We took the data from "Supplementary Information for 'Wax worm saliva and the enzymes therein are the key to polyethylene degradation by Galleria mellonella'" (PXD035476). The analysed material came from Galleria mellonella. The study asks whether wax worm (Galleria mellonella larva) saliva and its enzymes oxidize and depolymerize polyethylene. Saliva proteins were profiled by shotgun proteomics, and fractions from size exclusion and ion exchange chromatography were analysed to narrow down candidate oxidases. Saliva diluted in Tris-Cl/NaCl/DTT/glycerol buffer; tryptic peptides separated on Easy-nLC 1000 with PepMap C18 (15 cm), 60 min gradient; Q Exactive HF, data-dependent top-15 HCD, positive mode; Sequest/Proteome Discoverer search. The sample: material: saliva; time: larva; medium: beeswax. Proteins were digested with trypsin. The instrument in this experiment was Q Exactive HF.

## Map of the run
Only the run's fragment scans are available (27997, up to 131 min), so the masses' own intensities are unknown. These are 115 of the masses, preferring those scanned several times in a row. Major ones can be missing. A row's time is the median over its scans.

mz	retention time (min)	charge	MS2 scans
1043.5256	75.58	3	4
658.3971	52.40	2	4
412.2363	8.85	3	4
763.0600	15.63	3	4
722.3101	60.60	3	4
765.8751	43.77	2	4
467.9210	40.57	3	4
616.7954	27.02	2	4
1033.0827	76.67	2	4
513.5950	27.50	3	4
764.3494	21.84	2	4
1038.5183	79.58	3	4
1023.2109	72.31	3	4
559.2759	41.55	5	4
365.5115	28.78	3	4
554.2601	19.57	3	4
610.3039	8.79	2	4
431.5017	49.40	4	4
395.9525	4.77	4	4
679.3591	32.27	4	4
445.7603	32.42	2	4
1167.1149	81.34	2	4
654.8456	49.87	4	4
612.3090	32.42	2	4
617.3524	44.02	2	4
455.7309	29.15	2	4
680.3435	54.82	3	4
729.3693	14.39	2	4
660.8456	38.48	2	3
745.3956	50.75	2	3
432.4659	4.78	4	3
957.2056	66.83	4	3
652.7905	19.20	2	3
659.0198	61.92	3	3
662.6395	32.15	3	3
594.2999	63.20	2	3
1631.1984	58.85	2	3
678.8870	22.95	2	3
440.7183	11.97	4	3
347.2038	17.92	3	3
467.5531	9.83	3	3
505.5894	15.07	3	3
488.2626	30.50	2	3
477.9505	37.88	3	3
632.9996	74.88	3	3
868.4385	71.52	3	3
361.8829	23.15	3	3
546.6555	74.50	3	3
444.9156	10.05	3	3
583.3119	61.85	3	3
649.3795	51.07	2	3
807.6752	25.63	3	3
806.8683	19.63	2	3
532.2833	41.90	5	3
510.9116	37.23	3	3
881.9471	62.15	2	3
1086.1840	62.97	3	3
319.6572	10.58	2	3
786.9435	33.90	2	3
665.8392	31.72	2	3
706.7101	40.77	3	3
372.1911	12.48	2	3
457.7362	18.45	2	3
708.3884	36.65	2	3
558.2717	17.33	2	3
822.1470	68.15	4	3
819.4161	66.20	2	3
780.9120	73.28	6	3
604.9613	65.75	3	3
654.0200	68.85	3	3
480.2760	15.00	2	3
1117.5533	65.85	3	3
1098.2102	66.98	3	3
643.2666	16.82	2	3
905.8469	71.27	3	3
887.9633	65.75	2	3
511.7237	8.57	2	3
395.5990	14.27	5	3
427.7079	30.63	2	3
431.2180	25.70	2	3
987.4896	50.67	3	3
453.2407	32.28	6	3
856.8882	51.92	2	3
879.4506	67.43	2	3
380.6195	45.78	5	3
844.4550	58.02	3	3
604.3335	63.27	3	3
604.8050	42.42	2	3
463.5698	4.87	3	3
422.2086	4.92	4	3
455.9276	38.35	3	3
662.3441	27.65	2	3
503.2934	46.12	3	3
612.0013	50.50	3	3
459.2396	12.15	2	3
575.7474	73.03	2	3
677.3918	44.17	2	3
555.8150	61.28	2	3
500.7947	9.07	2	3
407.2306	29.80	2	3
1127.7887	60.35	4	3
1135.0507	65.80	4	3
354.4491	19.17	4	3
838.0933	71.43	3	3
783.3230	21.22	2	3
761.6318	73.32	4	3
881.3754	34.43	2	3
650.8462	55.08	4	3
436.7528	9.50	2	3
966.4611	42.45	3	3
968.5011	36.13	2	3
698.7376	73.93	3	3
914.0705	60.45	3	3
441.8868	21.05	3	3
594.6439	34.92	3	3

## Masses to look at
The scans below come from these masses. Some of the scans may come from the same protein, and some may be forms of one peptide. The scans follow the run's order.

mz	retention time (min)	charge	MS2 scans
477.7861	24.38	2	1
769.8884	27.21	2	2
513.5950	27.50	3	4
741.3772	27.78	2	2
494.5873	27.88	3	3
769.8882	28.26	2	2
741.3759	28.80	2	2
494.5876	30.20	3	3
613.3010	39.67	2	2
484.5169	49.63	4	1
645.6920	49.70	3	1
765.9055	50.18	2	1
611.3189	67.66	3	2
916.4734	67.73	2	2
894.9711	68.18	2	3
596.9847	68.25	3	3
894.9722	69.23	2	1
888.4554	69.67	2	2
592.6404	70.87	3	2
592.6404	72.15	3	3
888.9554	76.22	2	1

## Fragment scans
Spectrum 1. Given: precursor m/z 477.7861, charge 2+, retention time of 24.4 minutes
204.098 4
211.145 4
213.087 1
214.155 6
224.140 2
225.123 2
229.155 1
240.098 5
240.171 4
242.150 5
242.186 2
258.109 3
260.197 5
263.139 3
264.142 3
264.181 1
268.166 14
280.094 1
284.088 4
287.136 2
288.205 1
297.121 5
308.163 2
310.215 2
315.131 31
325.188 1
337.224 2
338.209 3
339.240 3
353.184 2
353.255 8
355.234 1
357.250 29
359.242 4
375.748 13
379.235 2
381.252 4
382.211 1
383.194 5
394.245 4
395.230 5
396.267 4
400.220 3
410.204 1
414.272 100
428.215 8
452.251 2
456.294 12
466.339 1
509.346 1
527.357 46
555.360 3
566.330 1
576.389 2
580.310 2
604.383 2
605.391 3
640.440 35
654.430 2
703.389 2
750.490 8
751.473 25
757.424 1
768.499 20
Candidates, best first:
#1 GEQLIGPLK, 99%
Ions assigned: PL internal at 211.145; QL-CO internal at 214.155; EQ-H2O internal at 240.098; QL internal at 242.150; y2-H2O at 242.186; EQ internal at 258.109; y2 at 260.197; y5^2+ at 264.181; IGP internal at 268.166; a3 at 287.136; b3-H2O at 297.121; b3 at 315.131; y3-H2O at 339.240; QLI internal at 355.234; y3 at 357.250; LIGP internal at 381.252; a4 at 400.220; b4-H2O at 410.204; y4 at 414.272; b4 at 428.215; y5 at 527.357; b6-H2O at 580.310; y6 at 640.440; y7-NH3 at 751.473; y7 at 768.499

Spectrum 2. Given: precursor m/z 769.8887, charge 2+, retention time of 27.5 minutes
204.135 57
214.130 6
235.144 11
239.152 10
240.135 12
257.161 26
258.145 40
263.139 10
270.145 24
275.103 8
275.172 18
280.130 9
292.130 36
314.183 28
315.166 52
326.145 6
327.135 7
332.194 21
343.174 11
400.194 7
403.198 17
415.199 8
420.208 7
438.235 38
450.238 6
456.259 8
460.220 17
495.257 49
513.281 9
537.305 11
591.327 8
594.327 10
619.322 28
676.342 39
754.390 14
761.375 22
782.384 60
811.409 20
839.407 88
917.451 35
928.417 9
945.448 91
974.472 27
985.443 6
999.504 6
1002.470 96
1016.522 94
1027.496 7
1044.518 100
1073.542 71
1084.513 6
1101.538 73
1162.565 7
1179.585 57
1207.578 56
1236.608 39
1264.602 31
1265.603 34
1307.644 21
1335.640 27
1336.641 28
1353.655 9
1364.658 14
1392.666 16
Candidates, best first:
#1 RGEIYYYVYQK(+57.02), 65%
#2 RGE(+57.02)IYYYVYQK, 5%
Localization is not certain.
Ions assigned (best match): y1 at 204.135; b2 at 214.130; y2-H2O at 314.183; y2-NH3 at 315.166; b3-NH3 at 326.145; y2 at 332.194; b3 at 343.174; b4 at 456.259; y3 at 495.257; a5 at 591.327; y4 at 594.327; b5 at 619.322; a6 at 754.390; prec-NH3^2+ at 761.375; b6 at 782.384; a7 at 917.451; b7-NH3 at 928.417; b7 at 945.448; a8 at 1016.522; b8-NH3 at 1027.496; b8 at 1044.518; y8-NH3 at 1179.585; b9 at 1207.578; y9-H2O at 1307.644; b10 at 1335.640; b10 M+1 at 1336.641; y10-H2O at 1364.658

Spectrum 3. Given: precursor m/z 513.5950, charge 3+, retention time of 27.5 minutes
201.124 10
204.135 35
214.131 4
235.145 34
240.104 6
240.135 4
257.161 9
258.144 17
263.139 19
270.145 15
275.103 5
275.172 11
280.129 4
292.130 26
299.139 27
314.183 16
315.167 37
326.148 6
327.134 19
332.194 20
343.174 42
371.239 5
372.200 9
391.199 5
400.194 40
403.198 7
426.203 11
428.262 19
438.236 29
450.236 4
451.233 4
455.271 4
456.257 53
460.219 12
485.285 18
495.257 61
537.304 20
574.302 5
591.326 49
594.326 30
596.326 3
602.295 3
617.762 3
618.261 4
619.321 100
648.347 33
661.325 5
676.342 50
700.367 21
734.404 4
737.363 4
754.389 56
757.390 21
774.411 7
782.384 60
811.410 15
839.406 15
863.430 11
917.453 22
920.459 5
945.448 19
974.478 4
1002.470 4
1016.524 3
Candidates, best first: not identified

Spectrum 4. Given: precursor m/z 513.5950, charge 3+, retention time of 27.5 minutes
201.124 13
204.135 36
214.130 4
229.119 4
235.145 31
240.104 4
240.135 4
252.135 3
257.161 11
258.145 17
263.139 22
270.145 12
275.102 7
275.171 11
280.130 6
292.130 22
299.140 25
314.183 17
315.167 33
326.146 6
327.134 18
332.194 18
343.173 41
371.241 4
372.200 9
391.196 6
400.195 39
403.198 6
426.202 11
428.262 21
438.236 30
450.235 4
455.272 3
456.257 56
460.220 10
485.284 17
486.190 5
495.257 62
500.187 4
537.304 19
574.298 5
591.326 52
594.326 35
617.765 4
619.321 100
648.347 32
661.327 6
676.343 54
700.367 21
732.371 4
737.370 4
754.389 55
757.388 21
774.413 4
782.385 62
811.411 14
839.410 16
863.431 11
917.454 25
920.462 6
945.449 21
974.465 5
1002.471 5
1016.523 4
Candidates, best first: no peptide assigned

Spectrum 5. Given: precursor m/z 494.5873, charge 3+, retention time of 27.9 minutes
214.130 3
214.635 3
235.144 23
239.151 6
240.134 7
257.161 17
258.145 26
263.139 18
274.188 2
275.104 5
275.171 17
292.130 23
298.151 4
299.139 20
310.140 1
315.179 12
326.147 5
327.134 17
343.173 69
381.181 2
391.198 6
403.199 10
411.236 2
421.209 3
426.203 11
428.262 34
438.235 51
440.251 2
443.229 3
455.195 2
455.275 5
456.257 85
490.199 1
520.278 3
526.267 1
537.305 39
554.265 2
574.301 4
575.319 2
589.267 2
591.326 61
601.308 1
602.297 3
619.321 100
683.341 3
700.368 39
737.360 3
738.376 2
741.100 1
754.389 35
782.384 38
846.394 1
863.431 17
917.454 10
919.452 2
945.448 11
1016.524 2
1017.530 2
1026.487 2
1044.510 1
Candidates, best first:
#1 RGEIYYYVYQK, 99%
Ions assigned: b2 at 214.130; YV-CO internal at 235.144; y2-H2O at 257.161; y2-NH3 at 258.145; YV internal at 263.139; y2 at 275.171; YQ internal at 292.130; YY-CO internal at 299.139; a3 at 315.179; b3-NH3 at 326.147; YY internal at 327.134; b3 at 343.173; VYQ internal at 391.198; y3-NH3 at 421.209; YYV internal at 426.203; a4 at 428.262; y3 at 438.235; b4 at 456.257; YYY internal at 490.199; y4-NH3 at 520.278; y4 at 537.305; YVYQ internal at 554.265; YYYV internal at 589.267; a5 at 591.326; b5-H2O at 601.308; b5-NH3 at 602.297; b5 at 619.321; y5-NH3 at 683.341; y5 at 700.368; a6 at 754.389; b6 at 782.384; y6 at 863.431; a7 at 917.454; b7 at 945.448; a8 at 1016.524; a8 M+1 at 1017.530; y7 at 1026.487; b8 at 1044.510

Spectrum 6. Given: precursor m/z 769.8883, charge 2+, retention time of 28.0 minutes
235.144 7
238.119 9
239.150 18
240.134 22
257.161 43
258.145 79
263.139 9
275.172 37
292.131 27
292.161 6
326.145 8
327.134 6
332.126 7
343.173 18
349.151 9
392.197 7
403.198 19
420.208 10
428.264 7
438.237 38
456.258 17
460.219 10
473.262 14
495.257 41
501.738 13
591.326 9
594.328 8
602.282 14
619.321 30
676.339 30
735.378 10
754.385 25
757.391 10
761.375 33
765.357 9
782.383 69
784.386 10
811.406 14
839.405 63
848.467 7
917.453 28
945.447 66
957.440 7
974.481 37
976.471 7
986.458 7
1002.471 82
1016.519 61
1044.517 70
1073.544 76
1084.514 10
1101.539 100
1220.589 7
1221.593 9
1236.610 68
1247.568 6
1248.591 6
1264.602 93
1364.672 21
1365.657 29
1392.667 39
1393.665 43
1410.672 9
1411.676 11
Candidates, best first: not identified

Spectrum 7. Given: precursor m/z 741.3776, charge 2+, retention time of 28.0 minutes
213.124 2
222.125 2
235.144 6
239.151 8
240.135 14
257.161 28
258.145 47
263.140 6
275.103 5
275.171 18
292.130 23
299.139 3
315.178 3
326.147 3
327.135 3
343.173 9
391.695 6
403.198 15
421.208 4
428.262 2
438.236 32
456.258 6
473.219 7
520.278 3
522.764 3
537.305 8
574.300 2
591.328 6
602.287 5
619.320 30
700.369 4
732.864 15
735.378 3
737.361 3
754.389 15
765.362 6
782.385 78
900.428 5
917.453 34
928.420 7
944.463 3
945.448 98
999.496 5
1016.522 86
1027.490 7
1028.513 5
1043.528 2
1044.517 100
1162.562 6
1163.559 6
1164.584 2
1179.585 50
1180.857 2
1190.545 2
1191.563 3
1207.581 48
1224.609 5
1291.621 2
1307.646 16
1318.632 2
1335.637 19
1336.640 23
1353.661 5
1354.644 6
Same neutral mass as scan 5, in a different charge state and at about the same time. Recurring here: that scan's b5, b6, b7, b8, y2, y3, y4 and y5.
Candidates, best first:
#1 RGEIYYYVYQK, 99%
Ions assigned: YV-CO internal at 235.144; y2-H2O at 257.161; y2-NH3 at 258.145; YV internal at 263.140; y2 at 275.171; YQ internal at 292.130; YY-CO internal at 299.139; a3 at 315.178; b3-NH3 at 326.147; YY internal at 327.135; b3 at 343.173; b6^2+ at 391.695; y3-NH3 at 421.208; a4 at 428.262; y3 at 438.236; b4 at 456.258; y4-NH3 at 520.278; b8^2+ at 522.764; y4 at 537.305; a5 at 591.328; b5 at 619.320; y5 at 700.369; prec-NH3^2+ at 732.864; a6 at 754.389; b6-NH3 at 765.362; b6 at 782.385; a7 at 917.453; b7-NH3 at 928.420; b7 at 945.448; a8 at 1016.522; b8-NH3 at 1027.490; b8 at 1044.517; a9 at 1179.585; b9-NH3 at 1190.545; b9 at 1207.581; a10 at 1307.646; b10 at 1335.637; b10 M+1 at 1336.640

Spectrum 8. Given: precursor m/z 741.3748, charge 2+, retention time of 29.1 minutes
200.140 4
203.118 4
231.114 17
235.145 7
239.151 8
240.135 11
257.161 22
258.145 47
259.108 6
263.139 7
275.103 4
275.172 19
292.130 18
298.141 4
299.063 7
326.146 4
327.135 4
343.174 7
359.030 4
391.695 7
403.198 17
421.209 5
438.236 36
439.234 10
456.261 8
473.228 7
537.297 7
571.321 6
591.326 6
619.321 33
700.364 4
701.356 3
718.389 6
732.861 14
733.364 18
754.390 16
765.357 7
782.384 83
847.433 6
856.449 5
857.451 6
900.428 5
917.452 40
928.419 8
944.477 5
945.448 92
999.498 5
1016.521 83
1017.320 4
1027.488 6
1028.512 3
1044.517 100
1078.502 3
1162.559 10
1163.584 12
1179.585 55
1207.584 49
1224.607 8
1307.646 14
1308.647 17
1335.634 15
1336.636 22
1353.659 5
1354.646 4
The same neutral mass as scan 5, in a different charge state. Shared peaks include scan 5's b4, b5, b6, b7, b8, y2, y3 and y5.
Candidates, best first:
#1 RGEIYYYVYQK, 99%
Ions assigned: YV-CO internal at 235.145; y2-H2O at 257.161; y2-NH3 at 258.145; YV internal at 263.139; y2 at 275.172; YQ internal at 292.130; b3-NH3 at 326.146; YY internal at 327.135; b3 at 343.174; b6^2+ at 391.695; y3-NH3 at 421.209; y3 at 438.236; b4-NH3 at 439.234; b4 at 456.261; b7^2+ at 473.228; a5 at 591.326; b5 at 619.321; y5 at 700.364; prec-NH3^2+ at 732.861; prec-NH3^2+ M+1 at 733.364; a6 at 754.390; b6-NH3 at 765.357; b6 at 782.384; a7 at 917.452; b7-NH3 at 928.419; b7 at 945.448; a8 at 1016.521; b8-NH3 at 1027.488; b8 at 1044.517; a9 at 1179.585; b9 at 1207.584; a10 at 1307.646; a10 M+1 at 1308.647; b10 at 1335.634; b10 M+1 at 1336.636

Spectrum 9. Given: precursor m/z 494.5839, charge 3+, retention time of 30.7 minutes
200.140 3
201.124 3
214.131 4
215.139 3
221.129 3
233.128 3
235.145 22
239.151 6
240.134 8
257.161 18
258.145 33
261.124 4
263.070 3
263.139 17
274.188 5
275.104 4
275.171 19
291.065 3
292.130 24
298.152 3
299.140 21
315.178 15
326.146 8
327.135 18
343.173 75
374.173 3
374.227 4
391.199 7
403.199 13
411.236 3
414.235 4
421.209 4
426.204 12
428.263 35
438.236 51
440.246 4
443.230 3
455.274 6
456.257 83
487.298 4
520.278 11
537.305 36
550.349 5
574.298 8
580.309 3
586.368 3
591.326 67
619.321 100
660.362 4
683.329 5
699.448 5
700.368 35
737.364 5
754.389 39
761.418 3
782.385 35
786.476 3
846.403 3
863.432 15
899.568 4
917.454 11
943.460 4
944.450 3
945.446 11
The same neutral mass as scan 8, at another charge, but 2 min later. Recurring here: scan 8's b3, b4, b5, b6, b7, y2, y3 and y5.
Candidates, best first:
#1 RGEIYYYVYQK, 90%
Ions assigned: b2 at 214.131; YV-CO internal at 235.145; y2-H2O at 257.161; y2-NH3 at 258.145; YV internal at 263.139; y2 at 275.171; YQ internal at 292.130; YY-CO internal at 299.140; a3 at 315.178; b3-NH3 at 326.146; YY internal at 327.135; b3 at 343.173; VYQ internal at 391.199; y3-NH3 at 421.209; YYV internal at 426.204; a4 at 428.263; y3 at 438.236; b4 at 456.257; y4-NH3 at 520.278; y4 at 537.305; a5 at 591.326; b5 at 619.321; y5 at 700.368; a6 at 754.389; b6 at 782.385; y6-NH3 at 846.403; y6 at 863.432; a7 at 917.454; b7 at 945.446

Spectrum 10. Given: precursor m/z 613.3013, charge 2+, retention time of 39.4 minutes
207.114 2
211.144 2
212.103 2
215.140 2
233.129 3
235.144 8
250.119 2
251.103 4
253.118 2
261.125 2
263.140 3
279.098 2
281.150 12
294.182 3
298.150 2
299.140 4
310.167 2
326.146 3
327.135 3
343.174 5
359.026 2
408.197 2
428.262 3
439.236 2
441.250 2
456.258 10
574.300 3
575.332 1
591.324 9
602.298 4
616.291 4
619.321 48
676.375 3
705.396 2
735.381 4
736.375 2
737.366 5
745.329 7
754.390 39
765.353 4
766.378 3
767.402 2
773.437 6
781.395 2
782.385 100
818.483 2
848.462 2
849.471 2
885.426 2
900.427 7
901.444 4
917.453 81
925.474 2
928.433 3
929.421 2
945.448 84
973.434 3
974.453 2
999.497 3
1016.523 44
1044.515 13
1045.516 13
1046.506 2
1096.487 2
Against scan 9, this peptide measures about 256.14 Da lighter. The peaks in common include that scan's b3, b4, b5, b6 and b7.
Candidates, best first:
#1 RGEIYYYVY, 99%
Ions assigned: y2-H2O at 263.140; y2 at 281.150; YY-CO internal at 299.140; b5^2+ at 310.167; b3-NH3 at 326.146; YY internal at 327.135; b3 at 343.174; a4 at 428.262; b4 at 456.258; a5 at 591.324; b5-NH3 at 602.298; b5 at 619.321; a6 at 754.390; b6-NH3 at 765.353; b6 at 782.385; a7 at 917.453; b7 at 945.448; a8 at 1016.523; b8 at 1044.515; b8 M+1 at 1045.516

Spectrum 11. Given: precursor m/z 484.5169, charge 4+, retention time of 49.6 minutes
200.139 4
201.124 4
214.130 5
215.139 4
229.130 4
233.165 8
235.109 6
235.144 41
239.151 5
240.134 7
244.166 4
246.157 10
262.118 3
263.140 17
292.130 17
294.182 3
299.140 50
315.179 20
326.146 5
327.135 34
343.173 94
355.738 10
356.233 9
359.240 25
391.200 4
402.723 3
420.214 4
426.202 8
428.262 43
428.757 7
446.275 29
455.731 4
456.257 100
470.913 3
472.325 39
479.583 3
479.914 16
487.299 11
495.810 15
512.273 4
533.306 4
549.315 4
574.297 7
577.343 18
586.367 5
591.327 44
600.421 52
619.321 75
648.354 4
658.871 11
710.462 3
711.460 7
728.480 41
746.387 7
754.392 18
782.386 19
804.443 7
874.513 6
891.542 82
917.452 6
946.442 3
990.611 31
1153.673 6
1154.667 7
Compared with scan 7, the neutral mass is about 453.30 Da heavier. Shared peaks include that scan's b3, b4, b5 and b6. Moved by the same mass: scan 7's y2 to 728.480 (y6 here), y3 to 891.542 (y7 here), y4 to 990.611 (y8 here), y5 to 1153.673 (y9 here).
Candidates, best first:
#1 RGEIYYYVYQKILAR, 90%
Ions assigned: b2 at 214.130; y2-NH3 at 229.130; YV-CO internal at 235.144; y2 at 246.157; YV internal at 263.140; YQ internal at 292.130; YY-CO internal at 299.140; a3 at 315.179; b3-NH3 at 326.146; YY internal at 327.135; b3 at 343.173; y6-NH3^2+ at 356.233; y3 at 359.240; VYQ internal at 391.200; YYV internal at 426.202; a4 at 428.262; y7^2+ at 446.275; b4 at 456.257; y4 at 472.325; y8-NH3^2+ at 487.299; y8^2+ at 495.810; YQKI internal at 533.306; y9^2+ at 577.343; a5 at 591.327; y5 at 600.421; b5 at 619.321; y10^2+ at 658.871; y6 at 728.480; a6 at 754.392; b6 at 782.386; y7-NH3 at 874.513; y7 at 891.542; y8 at 990.611; y9 at 1153.673; y9 M+1 at 1154.667

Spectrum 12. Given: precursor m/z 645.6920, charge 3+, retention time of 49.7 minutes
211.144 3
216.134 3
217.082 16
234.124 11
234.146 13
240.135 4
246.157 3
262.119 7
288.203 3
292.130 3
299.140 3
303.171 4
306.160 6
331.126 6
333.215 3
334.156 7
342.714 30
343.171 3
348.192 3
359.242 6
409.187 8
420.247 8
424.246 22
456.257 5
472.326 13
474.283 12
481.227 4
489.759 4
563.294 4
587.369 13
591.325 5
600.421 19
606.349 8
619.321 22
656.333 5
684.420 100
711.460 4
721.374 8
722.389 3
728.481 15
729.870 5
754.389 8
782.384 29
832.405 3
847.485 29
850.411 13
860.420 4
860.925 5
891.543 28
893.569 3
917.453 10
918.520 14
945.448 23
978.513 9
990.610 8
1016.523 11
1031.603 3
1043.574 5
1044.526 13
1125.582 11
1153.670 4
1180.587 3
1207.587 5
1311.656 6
The same neutral mass as scan 11, in a different charge state and at about the same time. Shared peaks include scan 11's y2, y3, y4, y5, y6, y7, y8 and y9.
Candidates, best first:
#1 RGEIYYYVYQKILAR, 99%
Ions assigned: y2 at 246.157; b3 at 343.171; y3 at 359.242; b4 at 456.257; y4 at 472.326; a5 at 591.325; y5 at 600.421; b5 at 619.321; y6-NH3 at 711.460; y6 at 728.481; a6 at 754.389; b6 at 782.384; y7 at 891.543; a7 at 917.453; b7 at 945.448; y8 at 990.610; a8 at 1016.523; b8 at 1044.526; y9 at 1153.670; b9 at 1207.587
Probably mixed in: SENFFWFKEDSVSVSK/3 at m/z 645.98, with b2 at 217.082; y2 at 234.146; b3 at 331.126; y3 at 333.215; y4 at 420.247; y6 at 606.349; y7 at 721.374; y9 at 978.513; y10 at 1125.582; y11 at 1311.656

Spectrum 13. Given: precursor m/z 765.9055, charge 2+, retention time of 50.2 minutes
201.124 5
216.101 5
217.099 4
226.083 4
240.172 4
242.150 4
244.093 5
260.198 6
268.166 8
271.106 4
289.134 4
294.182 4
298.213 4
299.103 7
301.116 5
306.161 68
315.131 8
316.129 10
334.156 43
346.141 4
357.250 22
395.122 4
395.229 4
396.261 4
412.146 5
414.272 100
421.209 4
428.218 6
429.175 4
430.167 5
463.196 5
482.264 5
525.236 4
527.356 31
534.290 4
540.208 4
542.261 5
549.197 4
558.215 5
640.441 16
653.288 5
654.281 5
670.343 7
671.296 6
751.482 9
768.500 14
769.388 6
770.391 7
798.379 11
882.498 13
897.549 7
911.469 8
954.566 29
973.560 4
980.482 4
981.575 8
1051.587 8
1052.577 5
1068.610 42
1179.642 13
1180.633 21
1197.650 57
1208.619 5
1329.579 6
Against scan 1, this peptide measures about 576.24 Da heavier. The peaks in common include scan 1's y2, y3, y4, y5, y6 and y7.
Candidates, best first:
#1 FWENGEQLIGPLK, 99%
Ions assigned: EN-H2O internal at 226.083; QL internal at 242.150; EN internal at 244.093; y2 at 260.198; IGP internal at 268.166; ENG internal at 301.116; a2 at 306.161; GEQ internal at 315.131; WE internal at 316.129; b2 at 334.156; y3 at 357.250; y4-H2O at 396.261; y4 at 414.272; GEQL internal at 428.218; NGEQ internal at 429.175; b3 at 463.196; y5 at 527.356; y6 at 640.441; y7 at 768.500; y8 at 897.549; y9 at 954.566; y10-NH3 at 1051.587; y10 at 1068.610; y11-H2O at 1179.642; y11-NH3 at 1180.633; y11 at 1197.650

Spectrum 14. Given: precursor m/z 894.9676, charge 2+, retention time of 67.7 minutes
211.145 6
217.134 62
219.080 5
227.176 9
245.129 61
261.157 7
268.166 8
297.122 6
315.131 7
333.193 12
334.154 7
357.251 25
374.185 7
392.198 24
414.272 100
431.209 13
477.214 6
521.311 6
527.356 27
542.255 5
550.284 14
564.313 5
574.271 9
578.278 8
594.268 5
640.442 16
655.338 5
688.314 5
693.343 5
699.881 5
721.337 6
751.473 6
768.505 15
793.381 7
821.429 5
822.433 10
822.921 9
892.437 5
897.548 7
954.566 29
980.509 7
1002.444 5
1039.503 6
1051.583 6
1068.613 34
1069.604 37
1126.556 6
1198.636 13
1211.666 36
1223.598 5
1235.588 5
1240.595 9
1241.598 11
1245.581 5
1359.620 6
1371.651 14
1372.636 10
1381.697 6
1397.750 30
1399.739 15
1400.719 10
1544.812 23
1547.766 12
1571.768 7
Relative to scan 13, this peptide measures about 258.12 Da heavier. Recurring here: that scan's y3, y4, y5, y6, y7, y8, y9 and y10. Shifted by that mass: scan 13's b3 to 721.337 (b5 here).
Candidates, best first:
#1 FPFWE(+14.02)NGEQLIGPLK, 90%
Ions assigned: PL internal at 211.145; a2 at 217.134; LI internal at 227.176; b2 at 245.129; IGP internal at 268.166; E(+14.02)NG-H2O internal at 297.122; E(+14.02)NG internal at 315.131; FW internal at 334.154; y3 at 357.251; b3-H2O at 374.185; b3 at 392.198; y4 at 414.272; PFW internal at 431.209; FWE(+14.02) internal at 477.214; y5 at 527.356; a4 at 550.284; PFWE(+14.02) internal at 574.271; b4 at 578.278; y6 at 640.442; PFWE(+14.02)N internal at 688.314; a5 at 693.343; b5 at 721.337; y7-NH3 at 751.473; y7 at 768.505; y8 at 897.548; y9 at 954.566; y10-NH3 at 1051.583; y10 at 1068.613; y11 at 1211.666; y12 at 1397.750; y13 at 1544.812

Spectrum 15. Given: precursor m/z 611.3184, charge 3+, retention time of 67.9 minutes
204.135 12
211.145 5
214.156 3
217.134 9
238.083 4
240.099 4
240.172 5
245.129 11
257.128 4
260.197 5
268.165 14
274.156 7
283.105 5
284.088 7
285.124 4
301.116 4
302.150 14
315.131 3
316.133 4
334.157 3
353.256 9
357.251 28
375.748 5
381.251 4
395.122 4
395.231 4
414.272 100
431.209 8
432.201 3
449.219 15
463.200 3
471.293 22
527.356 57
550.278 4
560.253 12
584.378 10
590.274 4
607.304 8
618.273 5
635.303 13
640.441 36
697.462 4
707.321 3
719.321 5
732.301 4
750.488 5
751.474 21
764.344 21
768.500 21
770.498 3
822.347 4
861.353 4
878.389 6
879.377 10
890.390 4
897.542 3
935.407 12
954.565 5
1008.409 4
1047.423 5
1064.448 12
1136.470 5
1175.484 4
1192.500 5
Compared with scan 14, the neutral mass is about 43.01 Da heavier. The peaks in common include that scan's y3, y4, y5, y6, y7, y8 and y9. Shifted by that mass: that scan's b5 to 764.344.
Candidates, best first:
#1 (+57.02)-FPFWENGEQLIGPLK, 55%
Ions assigned: PL internal at 211.145; PF-CO internal at 217.134; PF internal at 245.129; y2 at 260.197; IGP internal at 268.165; a2 at 274.156; ENG-H2O internal at 283.105; ENG internal at 301.116; b2 at 302.150; GEQ internal at 315.131; FW internal at 334.157; y3 at 357.251; LIGP internal at 381.251; y4 at 414.272; b3-H2O at 431.209; b3 at 449.219; FWE internal at 463.200; y5 at 527.356; PFWE internal at 560.253; a4 at 607.304; b4 at 635.303; y6 at 640.441; y7-NH3 at 751.474; b5 at 764.344; y7 at 768.500; b6-NH3 at 861.353; b6 at 878.389; y8 at 897.542; b7 at 935.407; y9 at 954.565; b8-NH3 at 1047.423; b8 at 1064.448; b9-NH3 at 1175.484; b9 at 1192.500

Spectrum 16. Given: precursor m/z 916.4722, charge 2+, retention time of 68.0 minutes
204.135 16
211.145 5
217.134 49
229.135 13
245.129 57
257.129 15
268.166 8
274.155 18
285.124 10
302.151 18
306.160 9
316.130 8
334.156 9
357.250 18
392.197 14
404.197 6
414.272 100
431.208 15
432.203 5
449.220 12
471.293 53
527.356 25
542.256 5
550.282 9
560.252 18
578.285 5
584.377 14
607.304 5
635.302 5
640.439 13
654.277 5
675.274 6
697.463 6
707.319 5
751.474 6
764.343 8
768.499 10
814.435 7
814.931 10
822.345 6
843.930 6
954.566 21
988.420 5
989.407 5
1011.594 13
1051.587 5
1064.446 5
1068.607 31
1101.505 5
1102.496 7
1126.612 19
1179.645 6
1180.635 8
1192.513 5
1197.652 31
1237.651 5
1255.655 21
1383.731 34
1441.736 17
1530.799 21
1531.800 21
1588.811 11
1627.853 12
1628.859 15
Against scan 14, the neutral mass is about 43.01 Da heavier. The peaks in common include that scan's y3, y4, y5, y6, y7, y9 and y10. Moved by the same mass: that scan's b5 to 764.343.
Candidates, best first:
#1 (+57.02)-FPFWENGEQLIGPLK, 70%
Ions assigned: PL internal at 211.145; PF-CO internal at 217.134; PF internal at 245.129; IGP internal at 268.166; a2 at 274.155; b2 at 302.151; FW-CO internal at 306.160; WE internal at 316.130; FW internal at 334.156; y3 at 357.250; y4 at 414.272; b3-H2O at 431.208; b3 at 449.220; y5 at 527.356; PFWE internal at 560.252; a4 at 607.304; b4 at 635.302; y6 at 640.439; y7-NH3 at 751.474; b5 at 764.343; y7 at 768.499; y14^2+ at 814.435; y14^2+ M+1 at 814.931; y9 at 954.566; y10-NH3 at 1051.587; b8 at 1064.446; y10 at 1068.607; y11-H2O at 1179.645; b9 at 1192.513; y11 at 1197.652; y12 at 1383.731; y13 at 1530.799; y13 M+1 at 1531.800; y14 at 1627.853; y14 M+1 at 1628.859

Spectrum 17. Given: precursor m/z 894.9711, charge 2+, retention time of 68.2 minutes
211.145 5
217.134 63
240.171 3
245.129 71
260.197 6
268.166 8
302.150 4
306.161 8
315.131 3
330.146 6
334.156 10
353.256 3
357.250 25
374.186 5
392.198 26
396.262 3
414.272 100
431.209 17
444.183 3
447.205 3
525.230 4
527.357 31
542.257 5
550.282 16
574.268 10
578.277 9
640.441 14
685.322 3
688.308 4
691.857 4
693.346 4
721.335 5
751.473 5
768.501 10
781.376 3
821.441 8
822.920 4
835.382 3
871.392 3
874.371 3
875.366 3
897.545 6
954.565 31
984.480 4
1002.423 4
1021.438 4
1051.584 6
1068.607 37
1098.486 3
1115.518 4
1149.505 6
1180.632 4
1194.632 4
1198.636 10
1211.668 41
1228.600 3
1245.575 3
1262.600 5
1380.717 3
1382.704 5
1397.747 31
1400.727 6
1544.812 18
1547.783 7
The same precursor as scan 14. The peaks in common include scan 14's y6, y7, y8, y9, y10, y11, y12 and y13.
Candidates, best first:
#1 FPFWE(+14.02)NGEQLIGPLK, 90%
Ions assigned: PL internal at 211.145; a2 at 217.134; b2 at 245.129; y2 at 260.197; IGP internal at 268.166; WE(+14.02)-CO internal at 302.150; FW-CO internal at 306.161; E(+14.02)NG internal at 315.131; WE(+14.02) internal at 330.146; FW internal at 334.156; y3 at 357.250; b3-H2O at 374.186; b3 at 392.198; y4-H2O at 396.262; y4 at 414.272; PFW internal at 431.209; y5 at 527.357; a4 at 550.282; PFWE(+14.02) internal at 574.268; b4 at 578.277; y6 at 640.441; PFWE(+14.02)N internal at 688.308; a5 at 693.346; b5 at 721.335; y7-NH3 at 751.473; y7 at 768.501; y14^2+ at 821.441; b6 at 835.382; b7-NH3 at 875.366; y8 at 897.545; y9 at 954.565; b8 at 1021.438; y10-NH3 at 1051.584; y10 at 1068.607; b9 at 1149.505; y11-NH3 at 1194.632; y11 at 1211.668; y12-NH3 at 1380.717; y12 at 1397.747; y13 at 1544.812

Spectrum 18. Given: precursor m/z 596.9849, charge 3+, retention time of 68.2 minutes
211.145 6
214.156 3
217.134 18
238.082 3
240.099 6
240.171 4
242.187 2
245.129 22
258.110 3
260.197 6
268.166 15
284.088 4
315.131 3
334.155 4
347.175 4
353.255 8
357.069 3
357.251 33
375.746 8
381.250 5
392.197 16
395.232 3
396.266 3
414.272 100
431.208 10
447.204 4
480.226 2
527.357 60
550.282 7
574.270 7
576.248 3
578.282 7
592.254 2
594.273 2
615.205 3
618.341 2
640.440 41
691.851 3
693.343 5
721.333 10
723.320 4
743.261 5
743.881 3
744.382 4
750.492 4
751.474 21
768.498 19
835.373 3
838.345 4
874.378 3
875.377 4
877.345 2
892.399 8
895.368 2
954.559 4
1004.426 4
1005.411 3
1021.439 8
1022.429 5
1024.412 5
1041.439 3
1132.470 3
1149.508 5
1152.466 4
The same neutral mass as scan 17, at another charge and at about the same time. The peaks in common include scan 17's b9, y2, y3, y4, y5, y6, y7 and y9.
Candidates, best first:
#1 FPFWE(+14.02)NGEQLIGPLK, 90%
Ions assigned: PL internal at 211.145; a2 at 217.134; E(+14.02)N-H2O internal at 240.099; y2-H2O at 242.187; b2 at 245.129; E(+14.02)N internal at 258.110; y2 at 260.197; IGP internal at 268.166; E(+14.02)NG internal at 315.131; FW internal at 334.155; y3 at 357.251; LIGP internal at 381.250; b3 at 392.197; y4 at 414.272; PFW internal at 431.208; y5 at 527.357; a4 at 550.282; PFWE(+14.02) internal at 574.270; b4 at 578.282; y6 at 640.440; a5 at 693.343; b5 at 721.333; y7-NH3 at 751.474; y7 at 768.498; b6 at 835.373; b7-NH3 at 875.377; b7 at 892.399; y9 at 954.559; b8-NH3 at 1004.426; b8 at 1021.439; b9-NH3 at 1132.470; b9 at 1149.508

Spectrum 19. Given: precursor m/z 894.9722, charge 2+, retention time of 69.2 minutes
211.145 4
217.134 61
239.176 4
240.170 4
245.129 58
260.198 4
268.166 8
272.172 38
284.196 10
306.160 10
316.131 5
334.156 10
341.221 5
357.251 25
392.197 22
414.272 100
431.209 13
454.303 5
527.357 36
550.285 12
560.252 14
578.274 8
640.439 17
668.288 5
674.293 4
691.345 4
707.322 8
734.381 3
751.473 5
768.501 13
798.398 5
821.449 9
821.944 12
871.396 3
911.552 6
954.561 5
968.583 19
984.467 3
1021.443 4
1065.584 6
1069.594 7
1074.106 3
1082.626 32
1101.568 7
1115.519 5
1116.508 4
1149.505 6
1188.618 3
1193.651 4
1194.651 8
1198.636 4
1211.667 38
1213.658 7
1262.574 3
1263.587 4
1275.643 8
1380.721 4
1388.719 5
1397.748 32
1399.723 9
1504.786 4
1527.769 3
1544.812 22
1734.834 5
The same precursor as scan 17. A modification may sit on another residue here, which would move the fragments between the two sites. The peaks in common include that scan's y3, y4, y5, y6, y7, y11, y12 and y13.
Candidates, best first:
#1 FPFWENGE(+14.02)QLIGPLK, 90%
Ions assigned: PL internal at 211.145; a2 at 217.134; b2 at 245.129; y2 at 260.198; IGP internal at 268.166; LIG internal at 284.196; FW-CO internal at 306.160; WE internal at 316.131; FW internal at 334.156; y3 at 357.251; b3 at 392.197; y4 at 414.272; PFW internal at 431.209; y5 at 527.357; a4 at 550.285; PFWE internal at 560.252; b4 at 578.274; y6 at 640.439; PFWEN internal at 674.293; b5 at 707.322; y7-NH3 at 751.473; y7 at 768.501; y8 at 911.552; y9 at 968.583; b8 at 1021.443; y10 at 1082.626; b9 at 1149.505; y11-H2O at 1193.651; y11-NH3 at 1194.651; y11 at 1211.667; y12-NH3 at 1380.721; y12 at 1397.748; y13 at 1544.812

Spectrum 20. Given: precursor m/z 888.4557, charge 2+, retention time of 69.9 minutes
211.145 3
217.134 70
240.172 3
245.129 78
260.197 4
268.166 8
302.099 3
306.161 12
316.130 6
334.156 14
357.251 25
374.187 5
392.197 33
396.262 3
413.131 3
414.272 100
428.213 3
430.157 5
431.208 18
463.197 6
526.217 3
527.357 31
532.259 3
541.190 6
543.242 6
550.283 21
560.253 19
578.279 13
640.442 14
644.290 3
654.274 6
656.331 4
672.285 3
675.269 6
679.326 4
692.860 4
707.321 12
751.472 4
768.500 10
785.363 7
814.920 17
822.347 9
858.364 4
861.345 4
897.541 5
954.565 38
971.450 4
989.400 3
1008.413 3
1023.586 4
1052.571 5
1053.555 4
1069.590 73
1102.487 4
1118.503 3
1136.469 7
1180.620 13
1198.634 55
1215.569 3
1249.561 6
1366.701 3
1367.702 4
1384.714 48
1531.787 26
Against scan 14, this peptide measures about 13.02 Da lighter. Shared peaks include that scan's b4, y3, y4, y5, y6, y7, y8 and y9. Shifted by that mass: that scan's y11 to 1198.634, y12 to 1384.714, y13 to 1531.787.
Candidates, best first:
#1 FPFWEN(+0.98)GEQLIGPLK, 99%
Ions assigned: PL internal at 211.145; a2 at 217.134; b2 at 245.129; y2 at 260.197; IGP internal at 268.166; EN(+0.98)G internal at 302.099; FW-CO internal at 306.161; WE internal at 316.130; FW internal at 334.156; y3 at 357.251; b3-H2O at 374.187; b3 at 392.197; y4-H2O at 396.262; y4 at 414.272; GEQL internal at 428.213; N(+0.98)GEQ internal at 430.157; PFW internal at 431.208; FWE internal at 463.197; y5 at 527.357; a4 at 550.283; PFWE internal at 560.253; b4 at 578.279; y6 at 640.442; a5 at 679.326; y12^2+ at 692.860; b5 at 707.321; y7-NH3 at 751.472; y7 at 768.500; y14^2+ at 814.920; b6 at 822.347; y8 at 897.541; y9 at 954.565; b8 at 1008.413; y10-NH3 at 1052.571; y10 at 1069.590; b9 at 1136.469; y11-H2O at 1180.620; y11 at 1198.634; b10 at 1249.561; y12-H2O at 1366.701; y12-H2O M+1 at 1367.702; y12 at 1384.714; y13 at 1531.787

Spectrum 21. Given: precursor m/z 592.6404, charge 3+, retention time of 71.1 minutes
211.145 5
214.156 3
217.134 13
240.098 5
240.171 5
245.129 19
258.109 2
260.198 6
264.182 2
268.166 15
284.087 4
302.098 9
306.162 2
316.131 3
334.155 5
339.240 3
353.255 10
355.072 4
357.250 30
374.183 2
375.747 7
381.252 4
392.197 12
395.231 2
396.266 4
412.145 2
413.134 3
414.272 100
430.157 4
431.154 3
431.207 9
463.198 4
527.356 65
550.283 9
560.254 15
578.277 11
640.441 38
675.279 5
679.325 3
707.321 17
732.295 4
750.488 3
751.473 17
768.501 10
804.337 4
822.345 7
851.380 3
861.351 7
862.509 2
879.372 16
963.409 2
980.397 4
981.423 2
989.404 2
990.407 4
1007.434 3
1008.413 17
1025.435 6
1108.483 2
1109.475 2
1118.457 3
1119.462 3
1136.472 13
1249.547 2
The same neutral mass as scan 20, in a different charge state. The peaks in common include scan 20's b9, b10, y2, y3, y4, y5, y6 and y7.
Candidates, best first:
#1 FPFWEN(+0.98)GEQLIGPLK, 98%
Ions assigned: PL internal at 211.145; a2 at 217.134; EQ-H2O internal at 240.098; b2 at 245.129; EQ internal at 258.109; y2 at 260.198; y5^2+ at 264.182; IGP internal at 268.166; EN(+0.98)G-H2O internal at 284.087; EN(+0.98)G internal at 302.098; FW-CO internal at 306.162; WE internal at 316.131; FW internal at 334.155; y3-H2O at 339.240; y3 at 357.250; LIGP internal at 381.252; b3 at 392.197; y4 at 414.272; N(+0.98)GEQ internal at 430.157; WEN(+0.98) internal at 431.154; PFW internal at 431.207; FWE internal at 463.198; y5 at 527.356; a4 at 550.283; PFWE internal at 560.254; b4 at 578.277; y6 at 640.441; PFWEN(+0.98) internal at 675.279; a5 at 679.325; b5 at 707.321; y7-NH3 at 751.473; y7 at 768.501; b6-H2O at 804.337; b6 at 822.345; a7 at 851.380; b7-H2O at 861.351; b7 at 879.372; b8-H2O at 990.407; b8 at 1008.413; a9 at 1108.483; b9-H2O at 1118.457; b9-H2O M+1 at 1119.462; b9 at 1136.472; b10 at 1249.547

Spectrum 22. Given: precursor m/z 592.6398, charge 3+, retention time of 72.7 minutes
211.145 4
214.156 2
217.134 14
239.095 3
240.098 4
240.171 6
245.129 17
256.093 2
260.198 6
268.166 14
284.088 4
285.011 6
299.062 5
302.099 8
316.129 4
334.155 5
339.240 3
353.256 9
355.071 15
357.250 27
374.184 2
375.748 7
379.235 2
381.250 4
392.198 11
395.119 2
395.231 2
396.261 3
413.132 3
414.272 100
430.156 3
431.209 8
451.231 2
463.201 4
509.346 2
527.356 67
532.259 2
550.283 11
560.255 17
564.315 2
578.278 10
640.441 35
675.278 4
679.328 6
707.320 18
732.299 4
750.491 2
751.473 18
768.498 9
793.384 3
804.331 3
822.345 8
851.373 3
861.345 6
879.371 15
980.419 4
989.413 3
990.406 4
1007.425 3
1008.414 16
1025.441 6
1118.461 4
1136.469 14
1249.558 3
Same neutral mass as scan 20, at another charge, but 3 min later. The peaks in common include that scan's b9, b10, y2, y3, y4, y5, y6 and y7.
Candidates, best first:
#1 FPFWEN(+0.98)GEQLIGPLK, 98%
Ions assigned: PL internal at 211.145; a2 at 217.134; b2 at 245.129; y2 at 260.198; IGP internal at 268.166; EN(+0.98)G-H2O internal at 284.088; EN(+0.98)G internal at 302.099; WE internal at 316.129; FW internal at 334.155; y3-H2O at 339.240; y3 at 357.250; b3-H2O at 374.184; LIGP internal at 381.250; b3 at 392.198; y4-H2O at 396.261; y4 at 414.272; N(+0.98)GEQ internal at 430.156; PFW internal at 431.209; FWE internal at 463.201; y5 at 527.356; a4 at 550.283; PFWE internal at 560.255; b4 at 578.278; y6 at 640.441; PFWEN(+0.98) internal at 675.278; a5 at 679.328; b5 at 707.320; PFWEN(+0.98)G internal at 732.299; y7-NH3 at 751.473; y7 at 768.498; b6-H2O at 804.331; b6 at 822.345; a7 at 851.373; b7 at 879.371; a8 at 980.419; b8-H2O at 990.406; b8 at 1008.414; b9-H2O at 1118.461; b9 at 1136.469; b10 at 1249.558

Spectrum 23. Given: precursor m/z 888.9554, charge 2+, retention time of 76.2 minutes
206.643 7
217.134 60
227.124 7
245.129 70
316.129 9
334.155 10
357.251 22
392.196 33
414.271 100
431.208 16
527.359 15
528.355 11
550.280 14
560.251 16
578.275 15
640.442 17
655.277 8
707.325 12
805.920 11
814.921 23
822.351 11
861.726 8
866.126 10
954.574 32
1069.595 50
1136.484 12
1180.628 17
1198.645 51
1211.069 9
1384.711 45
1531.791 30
Candidates, best first:
#1 FPFWEN(+0.98)GEQLIGPLK at M+1, 90%
Ions assigned: a2 at 217.134; b2 at 245.129; WE internal at 316.129; FW internal at 334.155; y3 at 357.251; b3 at 392.196; y4 at 414.271; PFW internal at 431.208; y5 at 527.359; a4 at 550.280; PFWE internal at 560.251; b4 at 578.275; y6 at 640.442; b5 at 707.325; y14-H2O^2+ at 805.920; y14^2+ at 814.921; b6 at 822.351; y9 at 954.574; y10 at 1069.595; b9 at 1136.484; y11-H2O at 1180.628; y11 at 1198.645; y12 at 1384.711; y13 at 1531.791

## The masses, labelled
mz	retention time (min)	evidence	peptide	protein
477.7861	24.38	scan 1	GEQLIGPLK	LOC113516268
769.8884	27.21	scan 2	RGEIYYYVYQK(+57.02) (uncertain)	LOC113516268, if the peptide is right
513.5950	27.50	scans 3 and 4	not assigned	-
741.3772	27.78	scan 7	RGEIYYYVYQK	LOC113516268
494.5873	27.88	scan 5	RGEIYYYVYQK	LOC113516268
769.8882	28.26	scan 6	not assigned	-
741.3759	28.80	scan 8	RGEIYYYVYQK	LOC113516268
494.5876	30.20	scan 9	RGEIYYYVYQK	LOC113516268
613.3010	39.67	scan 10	RGEIYYYVY	LOC113516268
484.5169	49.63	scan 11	RGEIYYYVYQKILAR	LOC113516268
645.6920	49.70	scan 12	RGEIYYYVYQKILAR	LOC113516268
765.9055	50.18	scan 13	FWENGEQLIGPLK	LOC113516268
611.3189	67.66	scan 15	(+57.02)-FPFWENGEQLIGPLK (uncertain)	LOC113516268, if the peptide is right
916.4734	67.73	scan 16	(+57.02)-FPFWENGEQLIGPLK (uncertain)	LOC113516268, if the peptide is right
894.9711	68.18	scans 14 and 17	FPFWE(+14.02)NGEQLIGPLK	LOC113516268
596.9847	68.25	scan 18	FPFWE(+14.02)NGEQLIGPLK	LOC113516268
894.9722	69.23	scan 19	FPFWENGE(+14.02)QLIGPLK	LOC113516268
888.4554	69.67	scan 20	FPFWEN(+0.98)GEQLIGPLK	LOC113516268
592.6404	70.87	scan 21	FPFWEN(+0.98)GEQLIGPLK	LOC113516268
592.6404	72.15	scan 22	FPFWEN(+0.98)GEQLIGPLK	LOC113516268
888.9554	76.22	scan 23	FPFWEN(+0.98)GEQLIGPLK at M+1	LOC113516268

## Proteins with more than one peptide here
- Scans 1, 5, 7, 8, 9, 10, 11, 12, 13, 14, 17, 18, 19, 20, 21, 22 and 23: 6 peptides of Arylphorin (LOC113516268, Q24995). These scans cover residues 245-259 and 262-276 of its 702 residues. Scans 2, 15 and 16 may belong here too.